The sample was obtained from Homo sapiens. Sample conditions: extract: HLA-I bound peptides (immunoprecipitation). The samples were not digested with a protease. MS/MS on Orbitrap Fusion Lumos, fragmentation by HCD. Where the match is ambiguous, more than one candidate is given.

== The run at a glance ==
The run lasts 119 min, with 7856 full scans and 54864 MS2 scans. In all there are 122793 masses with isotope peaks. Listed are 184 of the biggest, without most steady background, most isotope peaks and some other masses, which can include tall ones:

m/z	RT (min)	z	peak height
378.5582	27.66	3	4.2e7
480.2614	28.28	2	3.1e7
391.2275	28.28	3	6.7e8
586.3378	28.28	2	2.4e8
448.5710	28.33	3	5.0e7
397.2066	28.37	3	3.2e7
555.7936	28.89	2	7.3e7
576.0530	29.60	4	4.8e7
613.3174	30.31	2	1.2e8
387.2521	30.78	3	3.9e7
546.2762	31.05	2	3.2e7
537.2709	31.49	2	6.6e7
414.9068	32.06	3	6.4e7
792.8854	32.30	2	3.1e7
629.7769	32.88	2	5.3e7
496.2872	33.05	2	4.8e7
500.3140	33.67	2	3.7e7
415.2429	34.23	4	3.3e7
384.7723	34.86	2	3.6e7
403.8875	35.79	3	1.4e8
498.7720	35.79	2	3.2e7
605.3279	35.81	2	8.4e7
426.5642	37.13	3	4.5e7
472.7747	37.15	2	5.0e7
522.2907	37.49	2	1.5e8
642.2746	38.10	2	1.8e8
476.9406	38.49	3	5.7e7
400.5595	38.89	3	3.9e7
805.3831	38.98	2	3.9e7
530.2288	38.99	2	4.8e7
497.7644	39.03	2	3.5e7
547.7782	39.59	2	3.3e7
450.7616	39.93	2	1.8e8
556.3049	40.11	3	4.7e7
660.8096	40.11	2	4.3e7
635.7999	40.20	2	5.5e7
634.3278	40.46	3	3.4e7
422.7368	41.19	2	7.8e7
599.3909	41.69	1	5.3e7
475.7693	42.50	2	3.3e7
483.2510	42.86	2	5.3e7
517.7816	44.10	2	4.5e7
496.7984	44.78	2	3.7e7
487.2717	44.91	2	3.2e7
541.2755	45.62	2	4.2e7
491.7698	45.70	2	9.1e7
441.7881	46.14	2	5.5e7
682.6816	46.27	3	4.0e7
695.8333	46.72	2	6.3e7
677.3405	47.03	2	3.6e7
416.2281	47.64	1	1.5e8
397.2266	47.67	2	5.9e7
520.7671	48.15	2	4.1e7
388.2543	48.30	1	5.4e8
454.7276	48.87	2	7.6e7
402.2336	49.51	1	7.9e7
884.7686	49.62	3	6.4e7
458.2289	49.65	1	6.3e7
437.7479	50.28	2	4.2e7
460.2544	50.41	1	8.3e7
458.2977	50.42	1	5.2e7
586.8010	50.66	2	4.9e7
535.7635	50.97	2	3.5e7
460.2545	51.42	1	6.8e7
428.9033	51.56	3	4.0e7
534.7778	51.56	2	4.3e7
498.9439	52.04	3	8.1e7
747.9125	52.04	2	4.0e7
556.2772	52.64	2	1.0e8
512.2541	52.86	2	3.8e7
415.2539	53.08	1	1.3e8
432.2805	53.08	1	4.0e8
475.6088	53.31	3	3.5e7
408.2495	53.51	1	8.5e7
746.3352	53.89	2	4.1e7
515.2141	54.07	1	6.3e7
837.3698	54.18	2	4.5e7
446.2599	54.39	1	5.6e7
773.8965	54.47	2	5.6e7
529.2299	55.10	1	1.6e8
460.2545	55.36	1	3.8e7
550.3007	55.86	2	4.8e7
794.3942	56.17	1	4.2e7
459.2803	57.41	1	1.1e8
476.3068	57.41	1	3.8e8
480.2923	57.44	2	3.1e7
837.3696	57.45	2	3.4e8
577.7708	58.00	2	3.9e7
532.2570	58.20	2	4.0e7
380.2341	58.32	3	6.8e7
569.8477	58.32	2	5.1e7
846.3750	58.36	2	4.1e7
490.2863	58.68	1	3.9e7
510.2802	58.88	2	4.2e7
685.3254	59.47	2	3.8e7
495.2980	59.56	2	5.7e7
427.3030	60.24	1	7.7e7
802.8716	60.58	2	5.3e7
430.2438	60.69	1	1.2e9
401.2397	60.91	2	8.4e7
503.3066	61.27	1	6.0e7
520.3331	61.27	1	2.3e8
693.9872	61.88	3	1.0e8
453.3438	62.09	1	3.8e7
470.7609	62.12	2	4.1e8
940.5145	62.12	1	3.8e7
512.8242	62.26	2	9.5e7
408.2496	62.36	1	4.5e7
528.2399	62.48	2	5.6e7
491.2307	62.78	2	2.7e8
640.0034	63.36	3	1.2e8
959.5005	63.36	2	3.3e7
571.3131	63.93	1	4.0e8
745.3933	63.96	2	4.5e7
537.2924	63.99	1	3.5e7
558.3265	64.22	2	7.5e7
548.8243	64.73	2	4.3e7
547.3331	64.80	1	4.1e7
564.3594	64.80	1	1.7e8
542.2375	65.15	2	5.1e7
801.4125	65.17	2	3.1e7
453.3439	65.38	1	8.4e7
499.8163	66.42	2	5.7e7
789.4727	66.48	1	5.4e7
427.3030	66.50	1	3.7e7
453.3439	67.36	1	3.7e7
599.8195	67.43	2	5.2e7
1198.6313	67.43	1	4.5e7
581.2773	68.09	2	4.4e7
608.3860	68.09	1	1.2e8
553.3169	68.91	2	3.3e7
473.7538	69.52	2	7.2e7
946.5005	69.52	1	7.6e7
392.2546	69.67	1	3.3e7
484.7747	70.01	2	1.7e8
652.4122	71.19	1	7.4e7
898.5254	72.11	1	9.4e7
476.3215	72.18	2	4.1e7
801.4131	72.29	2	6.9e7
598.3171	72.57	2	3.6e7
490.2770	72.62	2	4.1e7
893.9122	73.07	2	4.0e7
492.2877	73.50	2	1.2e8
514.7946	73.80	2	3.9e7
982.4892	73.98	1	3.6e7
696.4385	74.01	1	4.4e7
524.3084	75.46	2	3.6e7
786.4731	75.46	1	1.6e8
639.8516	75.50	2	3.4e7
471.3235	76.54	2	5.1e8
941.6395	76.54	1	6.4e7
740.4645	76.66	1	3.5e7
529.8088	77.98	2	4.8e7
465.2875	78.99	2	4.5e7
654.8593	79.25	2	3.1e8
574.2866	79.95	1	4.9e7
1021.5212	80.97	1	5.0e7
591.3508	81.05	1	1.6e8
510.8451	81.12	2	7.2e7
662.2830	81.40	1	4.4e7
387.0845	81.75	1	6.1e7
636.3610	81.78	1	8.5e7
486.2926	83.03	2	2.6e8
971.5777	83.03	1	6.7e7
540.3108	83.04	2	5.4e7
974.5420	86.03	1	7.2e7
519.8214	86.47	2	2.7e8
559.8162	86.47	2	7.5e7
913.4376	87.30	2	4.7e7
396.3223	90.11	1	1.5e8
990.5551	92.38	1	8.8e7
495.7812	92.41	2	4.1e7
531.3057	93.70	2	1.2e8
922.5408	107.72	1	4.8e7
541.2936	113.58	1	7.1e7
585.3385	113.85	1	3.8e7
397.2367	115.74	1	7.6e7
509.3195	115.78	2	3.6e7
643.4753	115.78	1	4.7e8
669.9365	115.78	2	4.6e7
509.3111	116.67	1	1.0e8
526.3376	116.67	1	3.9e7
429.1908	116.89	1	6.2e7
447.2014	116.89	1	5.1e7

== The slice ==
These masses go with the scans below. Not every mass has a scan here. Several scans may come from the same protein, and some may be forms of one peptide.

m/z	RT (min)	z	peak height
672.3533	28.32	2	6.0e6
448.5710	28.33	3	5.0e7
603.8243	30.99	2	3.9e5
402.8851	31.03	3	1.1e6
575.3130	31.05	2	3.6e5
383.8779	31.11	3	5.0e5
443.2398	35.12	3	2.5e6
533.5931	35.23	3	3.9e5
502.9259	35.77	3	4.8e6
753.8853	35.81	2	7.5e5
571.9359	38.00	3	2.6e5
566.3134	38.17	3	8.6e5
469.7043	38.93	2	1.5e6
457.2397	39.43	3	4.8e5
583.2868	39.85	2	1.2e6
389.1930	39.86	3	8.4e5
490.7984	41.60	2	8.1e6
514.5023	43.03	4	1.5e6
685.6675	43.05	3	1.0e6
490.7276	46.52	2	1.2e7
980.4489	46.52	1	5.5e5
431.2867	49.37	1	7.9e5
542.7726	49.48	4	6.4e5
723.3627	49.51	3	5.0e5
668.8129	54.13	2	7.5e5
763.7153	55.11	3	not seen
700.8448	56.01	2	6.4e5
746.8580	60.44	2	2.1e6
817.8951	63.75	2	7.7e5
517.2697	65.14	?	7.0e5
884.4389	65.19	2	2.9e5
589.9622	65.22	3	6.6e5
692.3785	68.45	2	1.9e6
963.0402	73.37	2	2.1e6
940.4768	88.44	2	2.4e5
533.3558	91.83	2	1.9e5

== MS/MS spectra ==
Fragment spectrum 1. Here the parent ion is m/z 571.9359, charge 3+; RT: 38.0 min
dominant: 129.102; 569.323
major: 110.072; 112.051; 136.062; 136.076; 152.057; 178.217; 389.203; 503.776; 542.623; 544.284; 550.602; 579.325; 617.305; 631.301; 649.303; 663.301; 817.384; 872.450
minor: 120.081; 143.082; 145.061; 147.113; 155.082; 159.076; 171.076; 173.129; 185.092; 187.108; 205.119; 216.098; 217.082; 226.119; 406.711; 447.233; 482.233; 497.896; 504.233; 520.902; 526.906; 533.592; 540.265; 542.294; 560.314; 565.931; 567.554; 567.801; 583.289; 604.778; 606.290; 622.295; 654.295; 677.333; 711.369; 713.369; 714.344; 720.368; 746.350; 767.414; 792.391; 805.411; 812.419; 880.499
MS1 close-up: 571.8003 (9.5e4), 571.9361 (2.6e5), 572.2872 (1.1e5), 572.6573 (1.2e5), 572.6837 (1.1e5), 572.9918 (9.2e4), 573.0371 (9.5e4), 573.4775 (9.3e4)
Assigned peaks: y4 389.203; b12(2+) 663.301; p-CH4SO(3+) 550.602; y8 817.384; immonium Y 136.076; immonium H 110.072; y2-H2O 187.108; y15(3+) 533.592; p-H2O(3+) 565.931; y2 205.119; immonium F 120.081; y6 583.289; a2 145.061; b6 677.333; b12-H2O(2+) 654.295
Match: DGTKM(+15.99)KGYSFGHPSSV
Reliability: good
Source protein: Carbamoyl-phosphate synthase [ammonia], mitochondrial (CPS1, P31327)

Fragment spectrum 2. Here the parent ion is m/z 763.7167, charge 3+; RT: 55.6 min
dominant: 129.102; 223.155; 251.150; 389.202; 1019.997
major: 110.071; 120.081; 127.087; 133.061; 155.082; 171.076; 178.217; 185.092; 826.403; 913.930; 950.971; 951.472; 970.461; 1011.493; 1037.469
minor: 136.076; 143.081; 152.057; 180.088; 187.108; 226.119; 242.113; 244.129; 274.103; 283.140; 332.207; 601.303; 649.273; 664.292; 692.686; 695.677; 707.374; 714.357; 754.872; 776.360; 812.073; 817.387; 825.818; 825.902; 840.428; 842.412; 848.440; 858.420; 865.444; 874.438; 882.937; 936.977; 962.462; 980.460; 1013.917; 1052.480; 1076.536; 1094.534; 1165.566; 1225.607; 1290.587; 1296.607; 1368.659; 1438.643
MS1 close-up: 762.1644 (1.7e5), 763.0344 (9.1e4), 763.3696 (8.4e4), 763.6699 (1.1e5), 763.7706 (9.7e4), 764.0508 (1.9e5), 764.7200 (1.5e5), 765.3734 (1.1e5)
Against scan 1, this peptide measures about 575.34 Da heavier. The peaks in common include scan 1's y4 and y8. Moved by the same mass, divided by the ion's charge: that scan's b12(2+) to 950.971 (b17(2+) here).
Assigned peaks: a2 223.155; y19(2+) 1019.997; b2 251.150; y4 389.202; immonium H 110.071; immonium F 120.081; y10 1037.469; b17(2+) 13C 951.472; y18(2+) 970.461; y17(2+) 913.930; y19-NH3(2+) 1011.493; internal PS 185.092; b17(2+) 950.971; b8 865.444; b3-H2O 332.207; y2-H2O 187.108; immonium Y 136.076; y20(2+) 1076.536; b6 707.374; y14-NH3(2+) 754.872; y9 980.460; y12 1296.607; y11 1165.566; y8 817.387; internal DGT 274.103; y6-H2O(2+) 283.140
Match: HIVLEDGTKMKGYSFGHPSSV
Reliability: firm
Source protein: Carbamoyl-phosphate synthase [ammonia], mitochondrial (CPS1, P31327)

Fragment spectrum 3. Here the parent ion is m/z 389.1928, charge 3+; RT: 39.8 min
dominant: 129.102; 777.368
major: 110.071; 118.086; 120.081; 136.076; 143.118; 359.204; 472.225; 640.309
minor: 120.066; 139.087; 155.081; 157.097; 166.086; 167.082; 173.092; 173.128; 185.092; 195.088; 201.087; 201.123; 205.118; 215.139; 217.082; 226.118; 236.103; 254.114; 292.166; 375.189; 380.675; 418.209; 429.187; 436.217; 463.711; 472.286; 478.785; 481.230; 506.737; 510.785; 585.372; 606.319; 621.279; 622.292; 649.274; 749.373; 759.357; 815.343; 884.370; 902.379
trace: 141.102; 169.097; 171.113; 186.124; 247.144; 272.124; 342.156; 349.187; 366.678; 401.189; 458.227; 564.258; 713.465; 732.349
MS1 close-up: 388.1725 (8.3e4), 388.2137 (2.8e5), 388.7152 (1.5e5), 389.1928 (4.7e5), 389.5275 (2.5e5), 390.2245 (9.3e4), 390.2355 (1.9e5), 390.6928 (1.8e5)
Assigned peaks: b7 777.368; immonium F 120.081; immonium H 110.071; immonium Y 136.076; y1 118.086; b6 640.309; b9-H2O(2+) 472.225; a7 749.373; internal PSS-H2O 254.114; b7-H2O 759.357; b4-H2O 418.209; b9(2+) 481.230; internal SFGH 429.187; b4 436.217; b6-H2O 622.292; b7-NH3(2+) 380.675; y2 205.118; b3 349.187; internal FGH 342.156; internal PSS 272.124; b2-NH3 169.097; b2 186.124
Match: KGYSFGHPSSV
Reliability: firm
Source protein: Carbamoyl-phosphate synthase [ammonia], mitochondrial (CPS1, P31327)

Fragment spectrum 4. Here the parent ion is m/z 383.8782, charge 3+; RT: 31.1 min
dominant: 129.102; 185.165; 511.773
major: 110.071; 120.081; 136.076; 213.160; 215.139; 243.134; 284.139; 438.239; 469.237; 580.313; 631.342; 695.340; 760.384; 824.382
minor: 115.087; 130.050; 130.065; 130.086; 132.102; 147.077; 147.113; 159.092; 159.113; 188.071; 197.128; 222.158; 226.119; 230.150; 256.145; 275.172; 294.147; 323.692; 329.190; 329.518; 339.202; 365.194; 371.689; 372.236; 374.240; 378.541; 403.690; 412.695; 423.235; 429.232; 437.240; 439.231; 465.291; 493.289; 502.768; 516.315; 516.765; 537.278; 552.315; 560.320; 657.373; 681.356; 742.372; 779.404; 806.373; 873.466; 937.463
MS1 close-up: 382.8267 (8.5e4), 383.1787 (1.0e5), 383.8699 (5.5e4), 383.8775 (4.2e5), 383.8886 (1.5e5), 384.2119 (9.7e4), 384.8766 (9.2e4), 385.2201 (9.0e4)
Assigned peaks: a2 185.165; y1-H2O 129.102; y6-CH4SO 631.342; y7 824.382; y6 695.340; y7-CH4SO 760.384; b2 213.160; y8(2+) 469.237; y5 580.313; y7-H2O 806.373; y5-CH4SO 516.315; y7-H2O(2+) 403.690; y8 937.463; y2 294.147; y1 147.113; y8-CH4SO 873.466; y2-CH4SO 230.150; y7(2+) 412.695; y1-NH3 130.086; y8-CH4SO(2+) 437.240
Match: IVLEDGTKM(+15.99)K
Reliability: firm
Source protein: Carbamoyl-phosphate synthase [ammonia], mitochondrial (CPS1, P31327)

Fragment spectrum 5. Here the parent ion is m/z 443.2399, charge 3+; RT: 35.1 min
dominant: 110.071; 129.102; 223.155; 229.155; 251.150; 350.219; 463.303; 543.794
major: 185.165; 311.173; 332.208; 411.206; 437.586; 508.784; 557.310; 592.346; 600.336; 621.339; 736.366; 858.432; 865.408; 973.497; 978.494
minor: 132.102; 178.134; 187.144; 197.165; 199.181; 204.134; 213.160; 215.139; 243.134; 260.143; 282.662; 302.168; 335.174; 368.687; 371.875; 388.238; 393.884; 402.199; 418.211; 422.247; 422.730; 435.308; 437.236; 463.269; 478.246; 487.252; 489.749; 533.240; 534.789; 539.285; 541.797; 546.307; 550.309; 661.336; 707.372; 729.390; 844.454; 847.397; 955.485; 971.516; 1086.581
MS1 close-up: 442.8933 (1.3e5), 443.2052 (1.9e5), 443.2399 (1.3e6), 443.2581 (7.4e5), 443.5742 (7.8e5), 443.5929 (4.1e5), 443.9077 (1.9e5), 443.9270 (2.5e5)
Against scan 2, this peptide measures about 961.43 Da lighter. The peaks in common include that scan's b2 and b6. Moved by the same mass, divided by the ion's charge: that scan's y11 to 204.134 (y2 here), y12 to 335.174 (y3 here), y18(2+) to 489.749 (y9(2+) here), y19(2+) to 539.285 (y10(2+) here).
Assigned peaks: a2 223.155; b3 350.219; immonium H 110.071; b2 251.150; b4 463.303; internal IV-CO 185.165; b3-H2O 332.208; y7 736.366; y6(2+) 311.173; y8 865.408; b5 592.346; y6 621.339; y9 978.494; internal IV 213.160; y4 463.269; y2 204.134; y3 335.174; y7(2+) 368.687; internal LE-CO 215.139; b6 707.372; y8-H2O 847.397; y9(2+) 489.749; p-H2O(3+) 437.236; y5(2+) 282.662; internal GTKM 418.211; y10(2+) 539.285; internal LE 243.134; internal KM 260.143; a4 435.308; y5-H2O 546.307; internal KMK 388.238; y6-H2O(2+) 302.168; internal DGTK 402.199
Match: HIVLEDGTKMKG
Reliability: firm
Source protein: Carbamoyl-phosphate synthase [ammonia], mitochondrial (CPS1, P31327)

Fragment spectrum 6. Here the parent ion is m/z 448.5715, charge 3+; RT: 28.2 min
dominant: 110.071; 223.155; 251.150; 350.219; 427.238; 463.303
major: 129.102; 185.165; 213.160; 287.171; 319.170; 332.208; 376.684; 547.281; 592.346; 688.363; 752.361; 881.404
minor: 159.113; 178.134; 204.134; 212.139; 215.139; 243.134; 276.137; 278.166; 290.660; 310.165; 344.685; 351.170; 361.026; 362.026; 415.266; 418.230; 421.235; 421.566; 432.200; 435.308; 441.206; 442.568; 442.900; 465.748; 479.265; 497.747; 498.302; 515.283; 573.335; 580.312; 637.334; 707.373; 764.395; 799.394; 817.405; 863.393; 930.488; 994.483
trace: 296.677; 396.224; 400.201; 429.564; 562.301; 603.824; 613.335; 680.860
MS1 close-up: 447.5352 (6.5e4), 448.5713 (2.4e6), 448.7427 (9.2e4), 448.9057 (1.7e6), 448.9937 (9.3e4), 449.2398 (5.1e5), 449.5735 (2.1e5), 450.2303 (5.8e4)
Against scan 5, this peptide measures about 15.99 Da heavier. Shared peaks include that scan's b2, b3, b4, b5, b6 and y2. Moved by the same mass, divided by the ion's charge: that scan's y3 to 351.170, y4 to 479.265, y5(2+) to 290.660, y6 to 637.334, y6(2+) to 319.170.
Assigned peaks: a2 223.155; immonium H 110.071; b2 251.150; b3 350.219; b4 463.303; p-CH4SO(3+) 427.238; internal IV-CO 185.165; y6(2+) 319.170; y3-CH4SO 287.171; b5 592.346; b3-H2O 332.208; internal IV 213.160; y8 881.404; y7 752.361; y10(2+) 547.281; y7-CH4SO 688.363; y7(2+) 376.684; y8-CH4SO 817.405; y4 479.265; y9(2+) 497.747; y6 637.334; b6 707.373; y3 351.170; y9 994.483; y9-CH4SO 930.488; y6-CH4SO 573.335; p-NH3(3+) 442.900; p-H2O(3+) 442.568; y4-CH4SO 415.266; y7-CH4SO(2+) 344.685; y5(2+) 290.660; y6-H2O(2+) 310.165; y10-CH4SO(2+) 515.283; y8-H2O 863.393; y9-CH4SO(2+) 465.748; y2 204.134; y8-H2O(2+) 432.200; a4 435.308; internal KM(+15.99) 276.137; y5 580.312; b7 764.395; internal LE-CO 215.139; y8(2+) 441.206; internal LE 243.134; b5(2+) 296.677; y11(2+) 603.824; y5-H2O 562.301
Match: HIVLEDGTKM(+15.99)KG
Reliability: firm
Source protein: Carbamoyl-phosphate synthase [ammonia], mitochondrial (CPS1, P31327)

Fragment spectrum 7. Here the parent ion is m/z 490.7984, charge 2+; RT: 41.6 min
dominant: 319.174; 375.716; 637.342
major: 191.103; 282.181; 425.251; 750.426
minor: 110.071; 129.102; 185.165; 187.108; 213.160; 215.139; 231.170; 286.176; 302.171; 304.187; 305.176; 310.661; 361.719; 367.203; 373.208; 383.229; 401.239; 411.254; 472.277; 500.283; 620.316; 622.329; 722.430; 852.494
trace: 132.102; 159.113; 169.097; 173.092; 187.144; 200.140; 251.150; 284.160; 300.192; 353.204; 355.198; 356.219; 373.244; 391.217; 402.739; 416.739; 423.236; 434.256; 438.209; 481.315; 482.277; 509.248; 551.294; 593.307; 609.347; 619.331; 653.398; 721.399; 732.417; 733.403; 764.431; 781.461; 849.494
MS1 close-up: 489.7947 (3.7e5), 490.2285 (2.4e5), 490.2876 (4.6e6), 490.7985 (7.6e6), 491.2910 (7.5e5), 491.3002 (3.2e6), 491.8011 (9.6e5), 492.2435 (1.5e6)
Assigned peaks: b6 637.342; b6(2+) 319.174; b7(2+) 375.716; b7 750.426; b8(2+) 425.251; y2 231.170; b5 500.283; b6-NH3(2+) 310.661; b6-NH3 620.316; a7 722.430; immonium H 110.071; b7-NH3(2+) 367.203; y8 852.494; y2-H2O 213.160; a6 609.347; b6-H2O 619.331; y7 781.461; b8-NH3(2+) 416.739; y1 132.102; b7-H2O 732.417; b7-NH3 733.403; internal TA 173.092; internal TAHI 423.236; b2 200.140; y7-NH3 764.431; internal HI 251.150; b8 849.494; internal QTAH 438.209; y6 653.398; y4 481.315
Match: KAQTAHIVL
Reliability: firm
Source protein: Carbamoyl-phosphate synthase [ammonia], mitochondrial (CPS1, P31327)

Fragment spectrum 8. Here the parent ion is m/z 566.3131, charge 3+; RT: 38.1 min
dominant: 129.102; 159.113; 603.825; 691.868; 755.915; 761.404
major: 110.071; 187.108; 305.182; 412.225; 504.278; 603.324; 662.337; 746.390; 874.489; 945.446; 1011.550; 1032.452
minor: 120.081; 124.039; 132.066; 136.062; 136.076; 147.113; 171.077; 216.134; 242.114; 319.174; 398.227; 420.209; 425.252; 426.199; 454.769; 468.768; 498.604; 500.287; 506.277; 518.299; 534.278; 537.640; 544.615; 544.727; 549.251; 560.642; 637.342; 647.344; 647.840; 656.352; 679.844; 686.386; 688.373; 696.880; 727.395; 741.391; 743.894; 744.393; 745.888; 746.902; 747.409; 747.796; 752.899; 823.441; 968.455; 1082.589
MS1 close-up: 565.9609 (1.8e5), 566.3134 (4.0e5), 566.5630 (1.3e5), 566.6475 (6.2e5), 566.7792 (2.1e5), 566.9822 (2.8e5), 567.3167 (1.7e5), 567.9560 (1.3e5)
Assigned peaks: y14(2+) 755.915; a2 159.113; y1-H2O 129.102; y7 761.404; y13(2+) 691.868; y8 874.489; y14(3+) 504.278; b8(2+) 412.225; b2 187.108; y3 305.182; y6 662.337; immonium H 110.071; y9 1011.550; y9(2+) 506.277; y12-NH3(2+) 647.840; b9(2+) 468.768; y14-NH3(2+) 747.409; b7 686.386; b8 823.441; y1 147.113; y4 420.209; y12(2+) 656.352; b10(2+) 518.299; y5 549.251; p-NH3(3+) 560.642; y12-H2O(2+) 647.344; b13(2+) 696.880; y10 1082.589
Match: SVKAQTAHIVLEDGTK
Reliability: firm
Source protein: Carbamoyl-phosphate synthase [ammonia], mitochondrial (CPS1, P31327)

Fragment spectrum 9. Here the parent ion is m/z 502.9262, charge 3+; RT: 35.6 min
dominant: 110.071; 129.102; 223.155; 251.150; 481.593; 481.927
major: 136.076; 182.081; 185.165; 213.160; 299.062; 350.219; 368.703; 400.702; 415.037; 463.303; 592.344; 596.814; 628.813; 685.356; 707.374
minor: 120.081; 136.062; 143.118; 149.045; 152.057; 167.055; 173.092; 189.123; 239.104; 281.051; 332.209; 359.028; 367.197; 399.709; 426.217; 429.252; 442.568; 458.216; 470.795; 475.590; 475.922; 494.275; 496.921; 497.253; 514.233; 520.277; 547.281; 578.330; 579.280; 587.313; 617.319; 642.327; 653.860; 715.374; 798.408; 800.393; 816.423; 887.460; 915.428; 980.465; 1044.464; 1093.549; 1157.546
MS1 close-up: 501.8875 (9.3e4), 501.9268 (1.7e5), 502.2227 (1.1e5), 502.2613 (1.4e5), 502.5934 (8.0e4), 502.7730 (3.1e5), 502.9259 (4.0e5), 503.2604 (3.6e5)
Compared with scan 6, this peptide measures about 163.06 Da heavier. The peaks in common include scan 6's b2, b3, b4, b5 and b6. Shifted by that mass, divided by the ion's charge: that scan's y2 to 367.197 (y3 here), y3 to 514.233 (y4 here), y4 to 642.327 (y5 here), y6 to 800.393 (y7 here), y6(2+) to 400.702 (y7(2+) here).
Assigned peaks: p-CH4SO(3+) 13C 481.927; a2 223.155; p-CH4SO(3+) 481.593; b2 251.150; immonium H 110.071; immonium Y 136.076; y11(2+) 628.813; y7(2+) 400.702; b3 350.219; internal IV-CO 185.165; y7-CH4SO(2+) 368.703; b4 463.303; internal IV 213.160; b5 592.344; b6 707.374; y1 182.081; y12(2+) 685.356; y11-CH4SO(2+) 596.814; y10(2+) 579.280; y2 239.104; p-NH3(3+) 497.253; y4 514.233; y8-CH4SO(2+) 426.217; y8 915.428; y8(2+) 458.216; y9 1044.464; y9-CH4SO 980.465; p-H2O(3+) 496.921; b3-H2O 332.209; y5 642.327; y5-CH4SO 578.330; y7 800.393; y10-CH4SO 1093.549; y10-CH4SO(2+) 547.281; y3 367.197; y10 1157.546
Match: HIVLEDGTKM(+15.99)KGY
Reliability: firm
Source protein: Carbamoyl-phosphate synthase [ammonia], mitochondrial (CPS1, P31327)

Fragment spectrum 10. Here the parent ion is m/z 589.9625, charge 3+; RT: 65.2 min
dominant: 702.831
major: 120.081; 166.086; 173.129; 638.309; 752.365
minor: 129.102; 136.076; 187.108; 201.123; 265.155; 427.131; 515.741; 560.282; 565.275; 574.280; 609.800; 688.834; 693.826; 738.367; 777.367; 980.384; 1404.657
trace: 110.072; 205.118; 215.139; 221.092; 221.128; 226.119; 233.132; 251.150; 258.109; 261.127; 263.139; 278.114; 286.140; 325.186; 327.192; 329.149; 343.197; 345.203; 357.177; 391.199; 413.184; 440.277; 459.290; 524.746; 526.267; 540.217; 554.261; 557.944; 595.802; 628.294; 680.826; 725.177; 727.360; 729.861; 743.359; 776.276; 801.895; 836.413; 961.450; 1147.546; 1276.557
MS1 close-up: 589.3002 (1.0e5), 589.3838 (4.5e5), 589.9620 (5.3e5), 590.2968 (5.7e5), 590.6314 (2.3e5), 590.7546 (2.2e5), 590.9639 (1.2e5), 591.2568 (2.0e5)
Assigned peaks: b14(2+) 702.831; y1 166.086; b15(2+) 752.365; immonium F 120.081; b13(2+) 638.309; b12(2+) 609.800; b7 777.367; y2 265.155; immonium Y 136.076; b11(2+) 574.280; b5-H2O 565.275; internal SV 187.108; b14 1404.657; b14-H2O(2+) 693.826; b10-H2O(2+) 515.741; b10(2+) 524.746; b15-H2O(2+) 743.359; b11 1147.546; immonium H 110.072; internal GY 221.092; internal VAGE 357.177; internal AGE 258.109; internal GEV 286.140; b16(2+) 801.895; b9 961.450
Match: KGYSFGHPSSVAGEVVF
Reliability: firm
Source protein: Carbamoyl-phosphate synthase [ammonia], mitochondrial (CPS1, P31327)

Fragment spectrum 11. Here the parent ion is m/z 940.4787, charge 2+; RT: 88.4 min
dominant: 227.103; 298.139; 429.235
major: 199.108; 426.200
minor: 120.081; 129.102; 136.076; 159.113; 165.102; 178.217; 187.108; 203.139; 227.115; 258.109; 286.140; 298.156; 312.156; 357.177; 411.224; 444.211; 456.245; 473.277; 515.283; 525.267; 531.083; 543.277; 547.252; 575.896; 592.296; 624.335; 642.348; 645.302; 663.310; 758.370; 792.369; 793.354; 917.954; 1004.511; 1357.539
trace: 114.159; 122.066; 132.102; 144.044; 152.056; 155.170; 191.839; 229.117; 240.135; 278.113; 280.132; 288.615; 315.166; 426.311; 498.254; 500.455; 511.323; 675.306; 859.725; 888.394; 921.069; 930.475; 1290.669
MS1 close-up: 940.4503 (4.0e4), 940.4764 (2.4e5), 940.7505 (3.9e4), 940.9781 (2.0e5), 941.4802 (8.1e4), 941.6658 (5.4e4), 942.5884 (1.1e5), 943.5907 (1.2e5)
Assigned peaks: y4 429.235; internal PEA 298.139; b5-H2O 426.200; b6-H2O 525.267; immonium Y 136.076; y4-H2O 411.224; b6 543.277; a2 159.113; y2 203.139; internal VAGE 357.177; internal AGE 258.109; b2 187.108; b5 444.211; b7 642.348; b7-H2O 624.335; internal GEV 286.140; immonium F 120.081; b10 1004.511; y5 592.296; a6 515.283; b3-H2O 240.135; internal GGY 278.113; y1 132.102; b4 315.166
Match: SVAGEVVFNTGLGGYPEAI
Reliability: firm
Source protein: Carbamoyl-phosphate synthase [ammonia], mitochondrial (CPS1, P31327)

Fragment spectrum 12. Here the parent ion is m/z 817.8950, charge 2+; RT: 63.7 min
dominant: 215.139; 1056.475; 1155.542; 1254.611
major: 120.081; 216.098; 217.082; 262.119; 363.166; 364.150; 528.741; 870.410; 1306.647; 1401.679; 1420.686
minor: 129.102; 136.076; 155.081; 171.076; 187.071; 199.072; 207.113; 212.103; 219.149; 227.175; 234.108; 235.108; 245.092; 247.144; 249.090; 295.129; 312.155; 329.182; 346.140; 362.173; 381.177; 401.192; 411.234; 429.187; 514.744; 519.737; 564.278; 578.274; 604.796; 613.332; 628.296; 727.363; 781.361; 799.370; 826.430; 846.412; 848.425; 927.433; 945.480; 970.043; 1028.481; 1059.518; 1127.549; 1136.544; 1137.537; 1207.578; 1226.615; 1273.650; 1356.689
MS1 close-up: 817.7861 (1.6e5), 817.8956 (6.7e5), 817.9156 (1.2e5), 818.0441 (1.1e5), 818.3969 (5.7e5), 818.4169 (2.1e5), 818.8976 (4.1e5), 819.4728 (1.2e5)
Assigned peaks: b12 1155.542; b11 1056.475; b13 1254.611; y2-H2O 216.098; immonium F 120.081; b11(2+) 528.741; y2-NH3 217.082; y3-H2O 363.166; b9 870.410; internal FN 262.119; b14 1401.679; y3-NH3 364.150; y2 234.108; b8 799.370; b12(2+) 578.274; b4 429.187; b10 927.433; b2 235.108; b8-H2O 781.361; a4 401.192; a13 1226.615; a12 1127.549; y3 381.177; a2 207.113; b12-H2O 1137.537; internal GE 187.071; internal VF 247.144; internal VF-CO 219.149; a11 1028.481; b11-H2O(2+) 519.737
Match: SFGHPSSVAGEVVFNT
Reliability: firm
Source protein: Carbamoyl-phosphate synthase [ammonia], mitochondrial (CPS1, P31327)

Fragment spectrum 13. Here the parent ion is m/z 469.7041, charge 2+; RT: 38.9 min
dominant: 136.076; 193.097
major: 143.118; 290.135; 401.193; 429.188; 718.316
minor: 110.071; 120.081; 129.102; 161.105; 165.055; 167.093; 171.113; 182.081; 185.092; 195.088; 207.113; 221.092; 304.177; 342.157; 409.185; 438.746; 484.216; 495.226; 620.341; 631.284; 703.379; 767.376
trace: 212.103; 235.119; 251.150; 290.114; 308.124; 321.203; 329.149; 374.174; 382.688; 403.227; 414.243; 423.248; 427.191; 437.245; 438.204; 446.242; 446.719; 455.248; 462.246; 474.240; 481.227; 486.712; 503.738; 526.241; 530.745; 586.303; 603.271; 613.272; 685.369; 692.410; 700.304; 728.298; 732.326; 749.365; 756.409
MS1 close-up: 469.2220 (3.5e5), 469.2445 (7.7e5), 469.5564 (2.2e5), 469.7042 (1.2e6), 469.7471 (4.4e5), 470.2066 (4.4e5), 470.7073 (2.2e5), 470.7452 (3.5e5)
Assigned peaks: a2 193.097; immonium Y 136.076; y7 718.316; internal SFGH 429.188; y3 290.135; immonium F 120.081; y5 484.216; b2 221.092; y6 631.284; immonium H 110.071; internal FGH 342.157; internal GH 195.088; internal GH-CO 167.093; internal PS 185.092; y4-H2O 409.185; y7-H2O 700.304; b3 308.124; b3-H2O 290.114; y6-H2O 613.272; y4 427.191; internal HP 235.119
Match: GYSFGHPSS
Reliability: firm
Source protein: Carbamoyl-phosphate synthase [ammonia], mitochondrial (CPS1, P31327)

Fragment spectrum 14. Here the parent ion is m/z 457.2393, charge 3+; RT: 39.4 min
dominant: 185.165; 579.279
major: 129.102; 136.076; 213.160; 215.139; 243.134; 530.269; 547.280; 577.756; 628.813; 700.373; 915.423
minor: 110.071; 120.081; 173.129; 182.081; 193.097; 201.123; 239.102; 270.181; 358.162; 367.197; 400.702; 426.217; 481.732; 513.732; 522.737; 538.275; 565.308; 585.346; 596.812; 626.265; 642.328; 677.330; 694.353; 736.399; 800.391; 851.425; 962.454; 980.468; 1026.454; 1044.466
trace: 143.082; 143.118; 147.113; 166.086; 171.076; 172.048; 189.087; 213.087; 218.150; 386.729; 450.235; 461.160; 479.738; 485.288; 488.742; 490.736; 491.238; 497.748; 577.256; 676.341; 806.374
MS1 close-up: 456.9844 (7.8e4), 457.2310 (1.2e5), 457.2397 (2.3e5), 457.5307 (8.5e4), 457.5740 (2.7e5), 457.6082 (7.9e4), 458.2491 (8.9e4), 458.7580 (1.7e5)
Compared with scan 9, this peptide measures about 137.06 Da lighter. Shared peaks include scan 9's y3, y5, y7, y7(2+), y8, y9, y10(2+) and y11(2+). Shifted by that mass: scan 9's b3 to 213.160 (b2 here).
Assigned peaks: a2 185.165; y10(2+) 579.279; b2 213.160; internal LE-CO 215.139; y10-CH4SO(2+) 547.280; y8 915.423; y11(2+) 628.813; internal LE 243.134; immonium Y 136.076; y9 1044.466; y8-CH4SO 851.425; y9-CH4SO 980.468; y7 800.391; y9-H2O(2+) 513.732; y9(2+) 522.737; internal LED 358.162; y7-CH4SO 736.399; y2 239.102; y7(2+) 400.702; y9-H2O 1026.454; y11-CH4SO(2+) 596.812; y1 182.081; y5 642.328; y3 367.197; y9-CH4SO(2+) 13C 491.238; y9-CH4SO(2+) 490.736; y4-CH4SO 450.235
Match: IVLEDGTKM(+15.99)KGY
Reliability: firm
Source protein: Carbamoyl-phosphate synthase [ammonia], mitochondrial (CPS1, P31327)

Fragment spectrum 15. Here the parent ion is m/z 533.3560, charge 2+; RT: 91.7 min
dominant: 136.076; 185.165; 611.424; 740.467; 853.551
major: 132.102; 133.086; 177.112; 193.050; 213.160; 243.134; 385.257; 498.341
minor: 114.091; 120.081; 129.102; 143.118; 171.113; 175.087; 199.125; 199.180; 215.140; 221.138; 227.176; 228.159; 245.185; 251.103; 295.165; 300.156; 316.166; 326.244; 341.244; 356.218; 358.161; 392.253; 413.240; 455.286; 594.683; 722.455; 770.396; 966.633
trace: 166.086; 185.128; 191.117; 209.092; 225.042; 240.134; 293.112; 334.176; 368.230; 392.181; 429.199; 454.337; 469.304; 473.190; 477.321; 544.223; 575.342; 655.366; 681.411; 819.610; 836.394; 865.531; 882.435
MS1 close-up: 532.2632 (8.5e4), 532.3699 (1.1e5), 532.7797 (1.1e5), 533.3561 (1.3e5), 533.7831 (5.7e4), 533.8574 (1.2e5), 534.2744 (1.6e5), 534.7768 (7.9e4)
Assigned peaks: y7 853.551; y6 740.467; y5 611.424; a2 185.165; b2 213.160; y1 132.102; y4 498.341; y3 385.257; internal LE 243.134; internal LL 227.176; internal LL-CO 199.180; internal LE-CO 215.140; y8 966.633; internal LLE 356.218; b3 326.244; y1-H2O 114.091; y6-H2O 722.455; b4 455.286; internal LLEL 469.304; y3-NH3 368.230
Match: VLLELLPRL
Reliability: firm
Source protein: Acetylcholine receptor subunit epsilon (CHRNE, Q04844)

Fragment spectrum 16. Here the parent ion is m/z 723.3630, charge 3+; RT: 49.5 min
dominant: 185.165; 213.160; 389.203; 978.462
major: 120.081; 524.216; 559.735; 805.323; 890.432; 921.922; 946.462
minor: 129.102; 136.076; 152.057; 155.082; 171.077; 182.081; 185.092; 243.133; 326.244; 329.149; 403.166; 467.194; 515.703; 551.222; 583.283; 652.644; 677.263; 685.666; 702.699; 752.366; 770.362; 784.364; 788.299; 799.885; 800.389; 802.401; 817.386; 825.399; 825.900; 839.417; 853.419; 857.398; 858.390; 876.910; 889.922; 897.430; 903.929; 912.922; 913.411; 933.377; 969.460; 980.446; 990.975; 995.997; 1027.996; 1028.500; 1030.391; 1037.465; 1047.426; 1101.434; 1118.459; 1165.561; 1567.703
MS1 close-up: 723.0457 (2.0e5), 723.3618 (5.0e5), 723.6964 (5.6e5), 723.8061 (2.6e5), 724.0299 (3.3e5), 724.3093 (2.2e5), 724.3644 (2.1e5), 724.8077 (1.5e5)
Relative to scan 1, this peptide measures about 454.28 Da heavier. The peaks in common include scan 1's y4, y6 and y8. Shifted by that mass, divided by the ion's charge: that scan's b12(2+) to 890.432 (b16(2+) here).
Assigned peaks: a2 185.165; y18(2+) 978.462; b2 213.160; y4 389.203; y18-CH4SO(2+) 946.462; immonium F 120.081; b16(2+) 890.432; y17(2+) 921.922; y19(2+) 13C 1028.500; y18(3+) 652.644; y15(2+) 13C 800.389; y16(2+) 857.398; y15(2+) 799.885; internal PS 185.092; y8 817.386; y10 1037.465; y18-H2O(2+) 969.460; y17-CH4SO(2+) 889.922; y19(2+) 1027.996; internal LE 243.133; y17-NH3(2+) 913.411; y16-CH4SO(2+) 13C 825.900; immonium Y 136.076; y16-CH4SO(2+) 825.399; y19-CH4SO(2+) 995.997; b3 326.244; y11 1165.561; y19(3+) 685.666; y9 980.446; y17-H2O(2+) 912.922; y6 583.283
Match: IVLEDGTKM(+15.99)KGYSFGHPSSV
Reliability: firm
Source protein: Carbamoyl-phosphate synthase [ammonia], mitochondrial (CPS1, P31327)

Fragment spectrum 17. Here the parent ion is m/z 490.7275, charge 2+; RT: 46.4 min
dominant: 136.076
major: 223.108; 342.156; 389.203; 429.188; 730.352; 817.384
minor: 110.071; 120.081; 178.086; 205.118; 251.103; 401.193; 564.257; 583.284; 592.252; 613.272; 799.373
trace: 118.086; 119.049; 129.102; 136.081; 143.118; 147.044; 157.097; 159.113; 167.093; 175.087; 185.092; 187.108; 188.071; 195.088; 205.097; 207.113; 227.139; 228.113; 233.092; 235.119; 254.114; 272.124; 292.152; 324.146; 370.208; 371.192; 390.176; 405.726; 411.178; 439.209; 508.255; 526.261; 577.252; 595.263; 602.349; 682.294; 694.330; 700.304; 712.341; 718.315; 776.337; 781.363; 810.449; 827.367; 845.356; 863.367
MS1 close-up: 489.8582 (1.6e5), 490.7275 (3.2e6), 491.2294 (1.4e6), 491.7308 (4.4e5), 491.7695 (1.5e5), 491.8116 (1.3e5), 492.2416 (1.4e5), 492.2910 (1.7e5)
Compared with scan 3, the neutral mass is about 185.12 Da lighter. Recurring here: that scan's y1 and y2. Shifted by that mass: scan 3's b4 to 251.103 (b2 here), b7 to 592.252 (b5 here).
Assigned peaks: immonium Y 136.076; y8 817.384; a2 223.108; y7 730.352; y4 389.203; internal FGH 342.156; internal SFGH 429.188; b2 251.103; y6 583.284; immonium F 120.081; immonium H 110.071; y2 205.118; y8-H2O 799.373; b5 592.252; a5 564.257; y1 118.086; internal PS 185.092; y5-H2O 508.255; y5 526.261; internal HP 235.119; y7-H2O 712.341; y2-H2O 187.108; internal GH 195.088; b8 863.367; y4-H2O 371.192; internal GH-CO 167.093; b8-H2O 845.356; b2-H2O 233.092; b7 776.337; internal PSS 272.124; y3 292.152; internal PSS-H2O 254.114; internal FG 205.097; internal PS-CO 157.097; internal FGHP 439.209
Match: YSFGHPSSV
Reliability: firm
Source protein: Carbamoyl-phosphate synthase [ammonia], mitochondrial (CPS1, P31327)

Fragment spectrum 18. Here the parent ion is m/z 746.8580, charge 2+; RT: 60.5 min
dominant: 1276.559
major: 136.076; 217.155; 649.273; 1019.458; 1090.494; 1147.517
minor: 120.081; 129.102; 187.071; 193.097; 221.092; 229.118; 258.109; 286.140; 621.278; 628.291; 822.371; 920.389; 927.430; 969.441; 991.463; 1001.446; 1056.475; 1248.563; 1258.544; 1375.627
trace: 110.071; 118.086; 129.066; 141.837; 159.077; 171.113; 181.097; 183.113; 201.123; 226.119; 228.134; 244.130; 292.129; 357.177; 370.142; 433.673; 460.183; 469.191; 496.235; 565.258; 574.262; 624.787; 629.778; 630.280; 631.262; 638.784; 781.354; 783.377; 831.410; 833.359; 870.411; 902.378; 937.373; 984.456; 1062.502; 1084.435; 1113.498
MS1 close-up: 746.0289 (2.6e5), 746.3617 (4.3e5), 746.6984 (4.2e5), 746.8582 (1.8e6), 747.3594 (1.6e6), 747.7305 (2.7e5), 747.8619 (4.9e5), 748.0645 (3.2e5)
Assigned peaks: b13 1276.559; immonium Y 136.076; b12 1147.517; b11 1090.494; y2 217.155; b6 649.273; b10 1019.458; a2 193.097; internal GE 187.071; b10-H2O 1001.446; a13 1248.563; internal AGE 258.109; a6 621.278; immonium F 120.081; internal GEV 286.140; b9 920.389; a10 991.463; b13-H2O 1258.544; internal EV 229.118; b14 1375.627; b2 221.092; internal GE-CO 159.077; y1 118.086; b13(2+) 638.784; internal VAGE 357.177; internal AG 129.066; b9-H2O 902.378; b8 833.359; internal VAG 228.134; a11 1062.502; internal SFG 292.129; internal VA 171.113; immonium H 110.071; b6-H2O 631.262; b12(2+) 574.262; b13-H2O(2+) 13C 630.280; b13-H2O(2+) 629.778; internal EV-CO 201.123; b12-H2O(2+) 565.258
Match: GYSFGHPSSVAGEVV
Reliability: firm
Source protein: Carbamoyl-phosphate synthase [ammonia], mitochondrial (CPS1, P31327)

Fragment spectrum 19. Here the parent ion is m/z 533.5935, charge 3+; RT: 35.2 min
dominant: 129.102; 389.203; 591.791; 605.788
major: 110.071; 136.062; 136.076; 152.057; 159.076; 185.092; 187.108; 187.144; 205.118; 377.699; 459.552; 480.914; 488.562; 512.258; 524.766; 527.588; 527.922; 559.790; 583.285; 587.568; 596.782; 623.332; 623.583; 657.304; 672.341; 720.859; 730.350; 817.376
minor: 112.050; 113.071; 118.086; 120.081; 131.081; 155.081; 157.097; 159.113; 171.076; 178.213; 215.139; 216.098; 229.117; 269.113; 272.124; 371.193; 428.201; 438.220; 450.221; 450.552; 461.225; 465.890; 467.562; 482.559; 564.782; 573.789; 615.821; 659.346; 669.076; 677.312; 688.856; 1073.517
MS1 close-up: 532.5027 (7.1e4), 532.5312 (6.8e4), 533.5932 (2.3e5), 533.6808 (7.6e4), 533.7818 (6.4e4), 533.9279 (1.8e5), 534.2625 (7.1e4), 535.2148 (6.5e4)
Compared with scan 1, this peptide measures about 115.03 Da lighter. Shared peaks include that scan's y2, y4, y6 and y8. Shifted by that mass, divided by the ion's charge: scan 1's b12(2+) to 605.788 (b11(2+) here).
Assigned peaks: y4 389.203; b11(2+) 605.788; immonium H 110.071; p-CH4SO(3+) 512.258; y8 817.376; y6 583.285; immonium Y 136.076; p-NH3(3+) 527.922; b11-H2O(2+) 596.782; y2-H2O 187.108; y2 205.118; p-H2O(3+) 527.588; y7 730.350; b2 159.076; y13(2+) 720.859; immonium F 120.081; y1 118.086; a2 131.081; y13-CH4SO(2+) 688.856; internal PSS 272.124; y4-H2O 371.193; b10 1073.517
Match: GTKM(+15.99)KGYSFGHPSSV
Reliability: firm
Source protein: Carbamoyl-phosphate synthase [ammonia], mitochondrial (CPS1, P31327)

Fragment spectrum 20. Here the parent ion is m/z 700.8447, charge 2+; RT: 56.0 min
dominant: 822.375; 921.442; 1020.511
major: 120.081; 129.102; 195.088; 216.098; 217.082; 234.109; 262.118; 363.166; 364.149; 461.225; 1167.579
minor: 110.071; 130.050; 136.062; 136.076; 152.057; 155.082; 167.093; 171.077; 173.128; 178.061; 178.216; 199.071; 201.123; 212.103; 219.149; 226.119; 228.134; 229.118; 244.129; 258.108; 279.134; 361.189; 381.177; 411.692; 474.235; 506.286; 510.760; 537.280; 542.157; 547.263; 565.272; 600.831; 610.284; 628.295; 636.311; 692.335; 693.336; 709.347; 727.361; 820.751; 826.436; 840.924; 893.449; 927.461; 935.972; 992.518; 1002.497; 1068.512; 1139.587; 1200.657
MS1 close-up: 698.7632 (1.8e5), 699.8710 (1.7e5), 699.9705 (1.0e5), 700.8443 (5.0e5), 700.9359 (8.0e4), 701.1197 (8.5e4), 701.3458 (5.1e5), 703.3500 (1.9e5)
Relative to scan 12, this peptide measures about 234.10 Da lighter. Shared peaks include that scan's y2 and y3. Moved by the same mass: that scan's b4 to 195.088 (b2 here), b8 to 565.272 (b6 here), b9 to 636.311 (b7 here), b10 to 693.336 (b8 here), b11 to 822.375 (b9 here).
Assigned peaks: b10 921.442; b11 1020.511; b9 822.375; immonium F 120.081; y2-H2O 216.098; b12 1167.579; y2-NH3 217.082; internal FN 262.118; b2 195.088; y3-H2O 363.166; y3-NH3 364.149; y2 234.109; b10(2+) 461.225; a10 893.449; b6-H2O 547.263; b7 636.311; a11 992.518; b9(2+) 411.692; y3 381.177; b6 565.272; b8 693.336; a2 167.093; b11-H2O 1002.497; internal EV-CO 201.123; immonium H 110.071; a12 1139.587; internal VAG 228.134; internal VFN 361.189; b11(2+) 510.760; p-NH3(2+) 692.335; a6 537.280; internal EV 229.118; internal AGE 258.108
Match: GHPSSVAGEVVFNT
Reliability: firm
Source protein: Carbamoyl-phosphate synthase [ammonia], mitochondrial (CPS1, P31327)

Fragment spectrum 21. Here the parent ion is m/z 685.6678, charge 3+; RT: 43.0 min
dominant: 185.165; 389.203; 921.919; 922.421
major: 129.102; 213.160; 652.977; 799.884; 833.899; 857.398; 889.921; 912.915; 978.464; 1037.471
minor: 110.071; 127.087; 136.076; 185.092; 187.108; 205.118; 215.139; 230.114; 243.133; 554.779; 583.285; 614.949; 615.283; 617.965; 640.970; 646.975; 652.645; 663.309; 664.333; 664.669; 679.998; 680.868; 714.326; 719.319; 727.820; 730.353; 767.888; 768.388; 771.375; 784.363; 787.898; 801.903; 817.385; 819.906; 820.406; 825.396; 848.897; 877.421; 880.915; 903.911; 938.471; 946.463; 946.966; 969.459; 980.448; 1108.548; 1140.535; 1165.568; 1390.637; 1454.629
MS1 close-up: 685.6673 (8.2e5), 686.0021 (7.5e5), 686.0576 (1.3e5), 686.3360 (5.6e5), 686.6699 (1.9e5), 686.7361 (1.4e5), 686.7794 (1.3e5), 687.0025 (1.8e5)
Compared with scan 16, the neutral mass is about 113.09 Da lighter. Shared peaks include that scan's y9, y10, y11, y15(2+), y16(2+), y17(2+), y18(2+) and y18(3+). Shifted by that mass, divided by the ion's charge: that scan's b3 to 213.160 (b2 here), b16(2+) to 833.899 (b15(2+) here).
Assigned peaks: a2 185.165; y17(2+) 13C 922.421; y4 389.203; y17(2+) 921.919; b2 213.160; y17-CH4SO(2+) 889.921; y16(2+) 857.398; y17-H2O(2+) 912.915; y18(2+) 978.464; b15(2+) 833.899; y18(3+) 13C 652.977; y10 1037.471; y15(2+) 799.884; y16-CH4SO(2+) 825.396; y8 817.385; y18(3+) 652.645; y18-CH4SO(2+) 13C 946.966; p-CH4SO(3+) 13C 664.669; internal PS 185.092; y18-CH4SO(2+) 946.463; y15-CH4SO(2+) 13C 768.388; y17(3+) 13C 615.283; y15-CH4SO(2+) 767.888; y9 980.448; y7 730.353; y2 205.118; y11 1165.568; internal LE 243.133; y6 583.285; p-NH3(3+) 679.998; b18(2+) 969.459; y2-H2O 187.108; y17(3+) 614.949; y14(2+) 771.375; p-CH4SO(3+) 664.333; internal LE-CO 215.139; immonium Y 136.076; immonium H 110.071
Match: VLEDGTKM(+15.99)KGYSFGHPSSV
Reliability: firm
Source protein: Carbamoyl-phosphate synthase [ammonia], mitochondrial (CPS1, P31327)

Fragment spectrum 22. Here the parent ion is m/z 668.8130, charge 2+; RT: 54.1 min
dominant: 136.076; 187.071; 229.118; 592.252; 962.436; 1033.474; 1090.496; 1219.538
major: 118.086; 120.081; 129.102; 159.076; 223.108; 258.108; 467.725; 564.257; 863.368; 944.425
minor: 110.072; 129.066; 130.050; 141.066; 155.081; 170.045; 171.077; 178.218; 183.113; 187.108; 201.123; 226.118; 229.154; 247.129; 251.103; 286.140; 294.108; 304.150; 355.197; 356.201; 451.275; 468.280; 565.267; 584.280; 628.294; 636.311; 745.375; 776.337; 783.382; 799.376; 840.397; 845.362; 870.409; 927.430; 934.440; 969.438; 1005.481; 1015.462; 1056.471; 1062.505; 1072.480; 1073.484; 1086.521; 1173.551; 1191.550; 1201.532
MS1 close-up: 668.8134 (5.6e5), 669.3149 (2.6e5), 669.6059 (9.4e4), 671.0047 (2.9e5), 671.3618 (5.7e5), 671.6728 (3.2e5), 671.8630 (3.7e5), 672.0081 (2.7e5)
Compared with scan 18, the neutral mass is about 156.09 Da lighter. The peaks in common include scan 18's y1. Shifted by that mass: scan 18's b10 to 863.368 (b8 here), b14 to 1219.538 (b12 here).
Assigned peaks: b11 1090.496; b10 1033.474; immonium Y 136.076; b5 592.252; internal GE 187.071; b12 1219.538; y2-H2O 229.118; b9 962.436; b9-H2O 944.425; a5 564.257; internal GE-CO 159.076; internal AGE 258.108; y1 118.086; a2 223.108; immonium F 120.081; b8 863.368; b8-H2O 845.362; a9 934.440; immonium H 110.072; internal AG 129.066; b2 251.103; y8 745.375; y3-H2O 286.140; y11 1086.521; y12 1173.551; a10 1005.481; b7 776.337; a11 1062.505; y2 247.129; internal SV 187.108; b10-H2O 1015.462; b11-H2O 13C 1073.484; b11-H2O 1072.480; a12 1191.550; y3 304.150; b12-H2O 1201.532
Match: YSFGHPSSVAGEV
Reliability: firm
Source protein: Carbamoyl-phosphate synthase [ammonia], mitochondrial (CPS1, P31327)

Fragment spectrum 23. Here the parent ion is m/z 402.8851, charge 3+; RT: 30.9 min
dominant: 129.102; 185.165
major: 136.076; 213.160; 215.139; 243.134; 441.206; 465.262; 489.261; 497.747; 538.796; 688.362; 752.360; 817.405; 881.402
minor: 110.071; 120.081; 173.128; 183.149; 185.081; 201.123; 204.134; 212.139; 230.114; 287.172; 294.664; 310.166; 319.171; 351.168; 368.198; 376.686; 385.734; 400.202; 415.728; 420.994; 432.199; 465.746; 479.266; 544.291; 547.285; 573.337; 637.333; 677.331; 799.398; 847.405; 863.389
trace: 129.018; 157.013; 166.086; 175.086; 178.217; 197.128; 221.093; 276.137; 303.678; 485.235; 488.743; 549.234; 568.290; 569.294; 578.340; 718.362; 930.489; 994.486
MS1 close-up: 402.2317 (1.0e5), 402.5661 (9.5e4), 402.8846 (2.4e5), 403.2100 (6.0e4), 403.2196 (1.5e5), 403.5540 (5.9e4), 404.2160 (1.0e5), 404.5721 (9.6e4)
Against scan 4, this peptide measures about 57.02 Da heavier. Shared peaks include that scan's b2. Moved by the same mass: scan 4's y1 to 204.134 (y2 here), y2 to 351.168 (y3 here), y5 to 637.333 (y6 here), y6 to 752.360 (y7 here), y7 to 881.402 (y8 here).
Assigned peaks: a2 185.165; y9(2+) 497.747; y7 752.360; y7-CH4SO 688.362; b2 213.160; y8-CH4SO 817.405; y8 881.402; y8(2+) 441.206; y6 637.333; y8-H2O(2+) 432.199; y9-CH4SO(2+) 465.746; y8-H2O 863.389; y3 351.168; y7(2+) 376.686; y6-CH4SO 573.337; y4 479.266; y6(2+) 319.171; y10(2+) 547.285; y2 204.134; y3-CH4SO 287.172; y6-H2O(2+) 310.166; y9-H2O(2+) 488.743; y9 994.486; y9-CH4SO 930.489
Match: IVLEDGTKM(+15.99)KG
Reliability: firm
Source protein: Carbamoyl-phosphate synthase [ammonia], mitochondrial (CPS1, P31327)

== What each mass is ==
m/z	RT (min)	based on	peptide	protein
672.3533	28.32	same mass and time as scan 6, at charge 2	HIVLEDGTKM(+15.99)KG	CPS1
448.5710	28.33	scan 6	HIVLEDGTKM(+15.99)KG	CPS1
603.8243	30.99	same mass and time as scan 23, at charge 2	IVLEDGTKM(+15.99)KG	CPS1
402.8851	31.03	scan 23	IVLEDGTKM(+15.99)KG	CPS1
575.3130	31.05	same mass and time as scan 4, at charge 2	IVLEDGTKM(+15.99)K	CPS1
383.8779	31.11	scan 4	IVLEDGTKM(+15.99)K	CPS1
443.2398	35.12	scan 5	HIVLEDGTKMKG	CPS1
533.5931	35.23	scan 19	GTKM(+15.99)KGYSFGHPSSV	CPS1
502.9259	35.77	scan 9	HIVLEDGTKM(+15.99)KGY	CPS1
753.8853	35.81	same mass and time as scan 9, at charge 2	HIVLEDGTKM(+15.99)KGY	CPS1
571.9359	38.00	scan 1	DGTKM(+15.99)KGYSFGHPSSV	CPS1
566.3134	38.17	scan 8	SVKAQTAHIVLEDGTK	CPS1
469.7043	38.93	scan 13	GYSFGHPSS	CPS1
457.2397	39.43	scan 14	IVLEDGTKM(+15.99)KGY	CPS1
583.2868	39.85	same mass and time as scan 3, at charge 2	KGYSFGHPSSV	CPS1
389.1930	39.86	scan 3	KGYSFGHPSSV	CPS1
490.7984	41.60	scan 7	KAQTAHIVL	CPS1
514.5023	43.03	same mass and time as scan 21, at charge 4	VLEDGTKM(+15.99)KGYSFGHPSSV	CPS1
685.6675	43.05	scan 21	VLEDGTKM(+15.99)KGYSFGHPSSV	CPS1
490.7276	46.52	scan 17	YSFGHPSSV	CPS1
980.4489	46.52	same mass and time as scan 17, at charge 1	YSFGHPSSV	CPS1
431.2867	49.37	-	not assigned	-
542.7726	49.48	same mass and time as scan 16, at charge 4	IVLEDGTKM(+15.99)KGYSFGHPSSV	CPS1
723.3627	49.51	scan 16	IVLEDGTKM(+15.99)KGYSFGHPSSV	CPS1
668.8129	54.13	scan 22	YSFGHPSSVAGEV	CPS1
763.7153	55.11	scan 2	HIVLEDGTKMKGYSFGHPSSV	CPS1
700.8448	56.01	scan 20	GHPSSVAGEVVFNT	CPS1
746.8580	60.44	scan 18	GYSFGHPSSVAGEVV	CPS1
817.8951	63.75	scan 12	SFGHPSSVAGEVVFNT	CPS1
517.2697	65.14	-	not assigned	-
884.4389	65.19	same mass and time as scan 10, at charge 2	KGYSFGHPSSVAGEVVF	CPS1
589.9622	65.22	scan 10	KGYSFGHPSSVAGEVVF	CPS1
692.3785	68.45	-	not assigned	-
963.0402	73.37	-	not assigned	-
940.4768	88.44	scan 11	SVAGEVVFNTGLGGYPEAI	CPS1
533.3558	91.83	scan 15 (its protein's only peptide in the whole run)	VLLELLPRL	CHRNE (rests on one peptide)

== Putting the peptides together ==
- Scans 1, 2, 3, 4, 5, 6, 7, 8, 9, 10, 11, 12, 13, 14, 16, 17, 18, 19, 20, 21, 22 and 23: 21 peptides of Carbamoyl-phosphate synthase [ammonia], mitochondrial (CPS1, P31327). These scans cover residues 40-84 of its 1500 residues.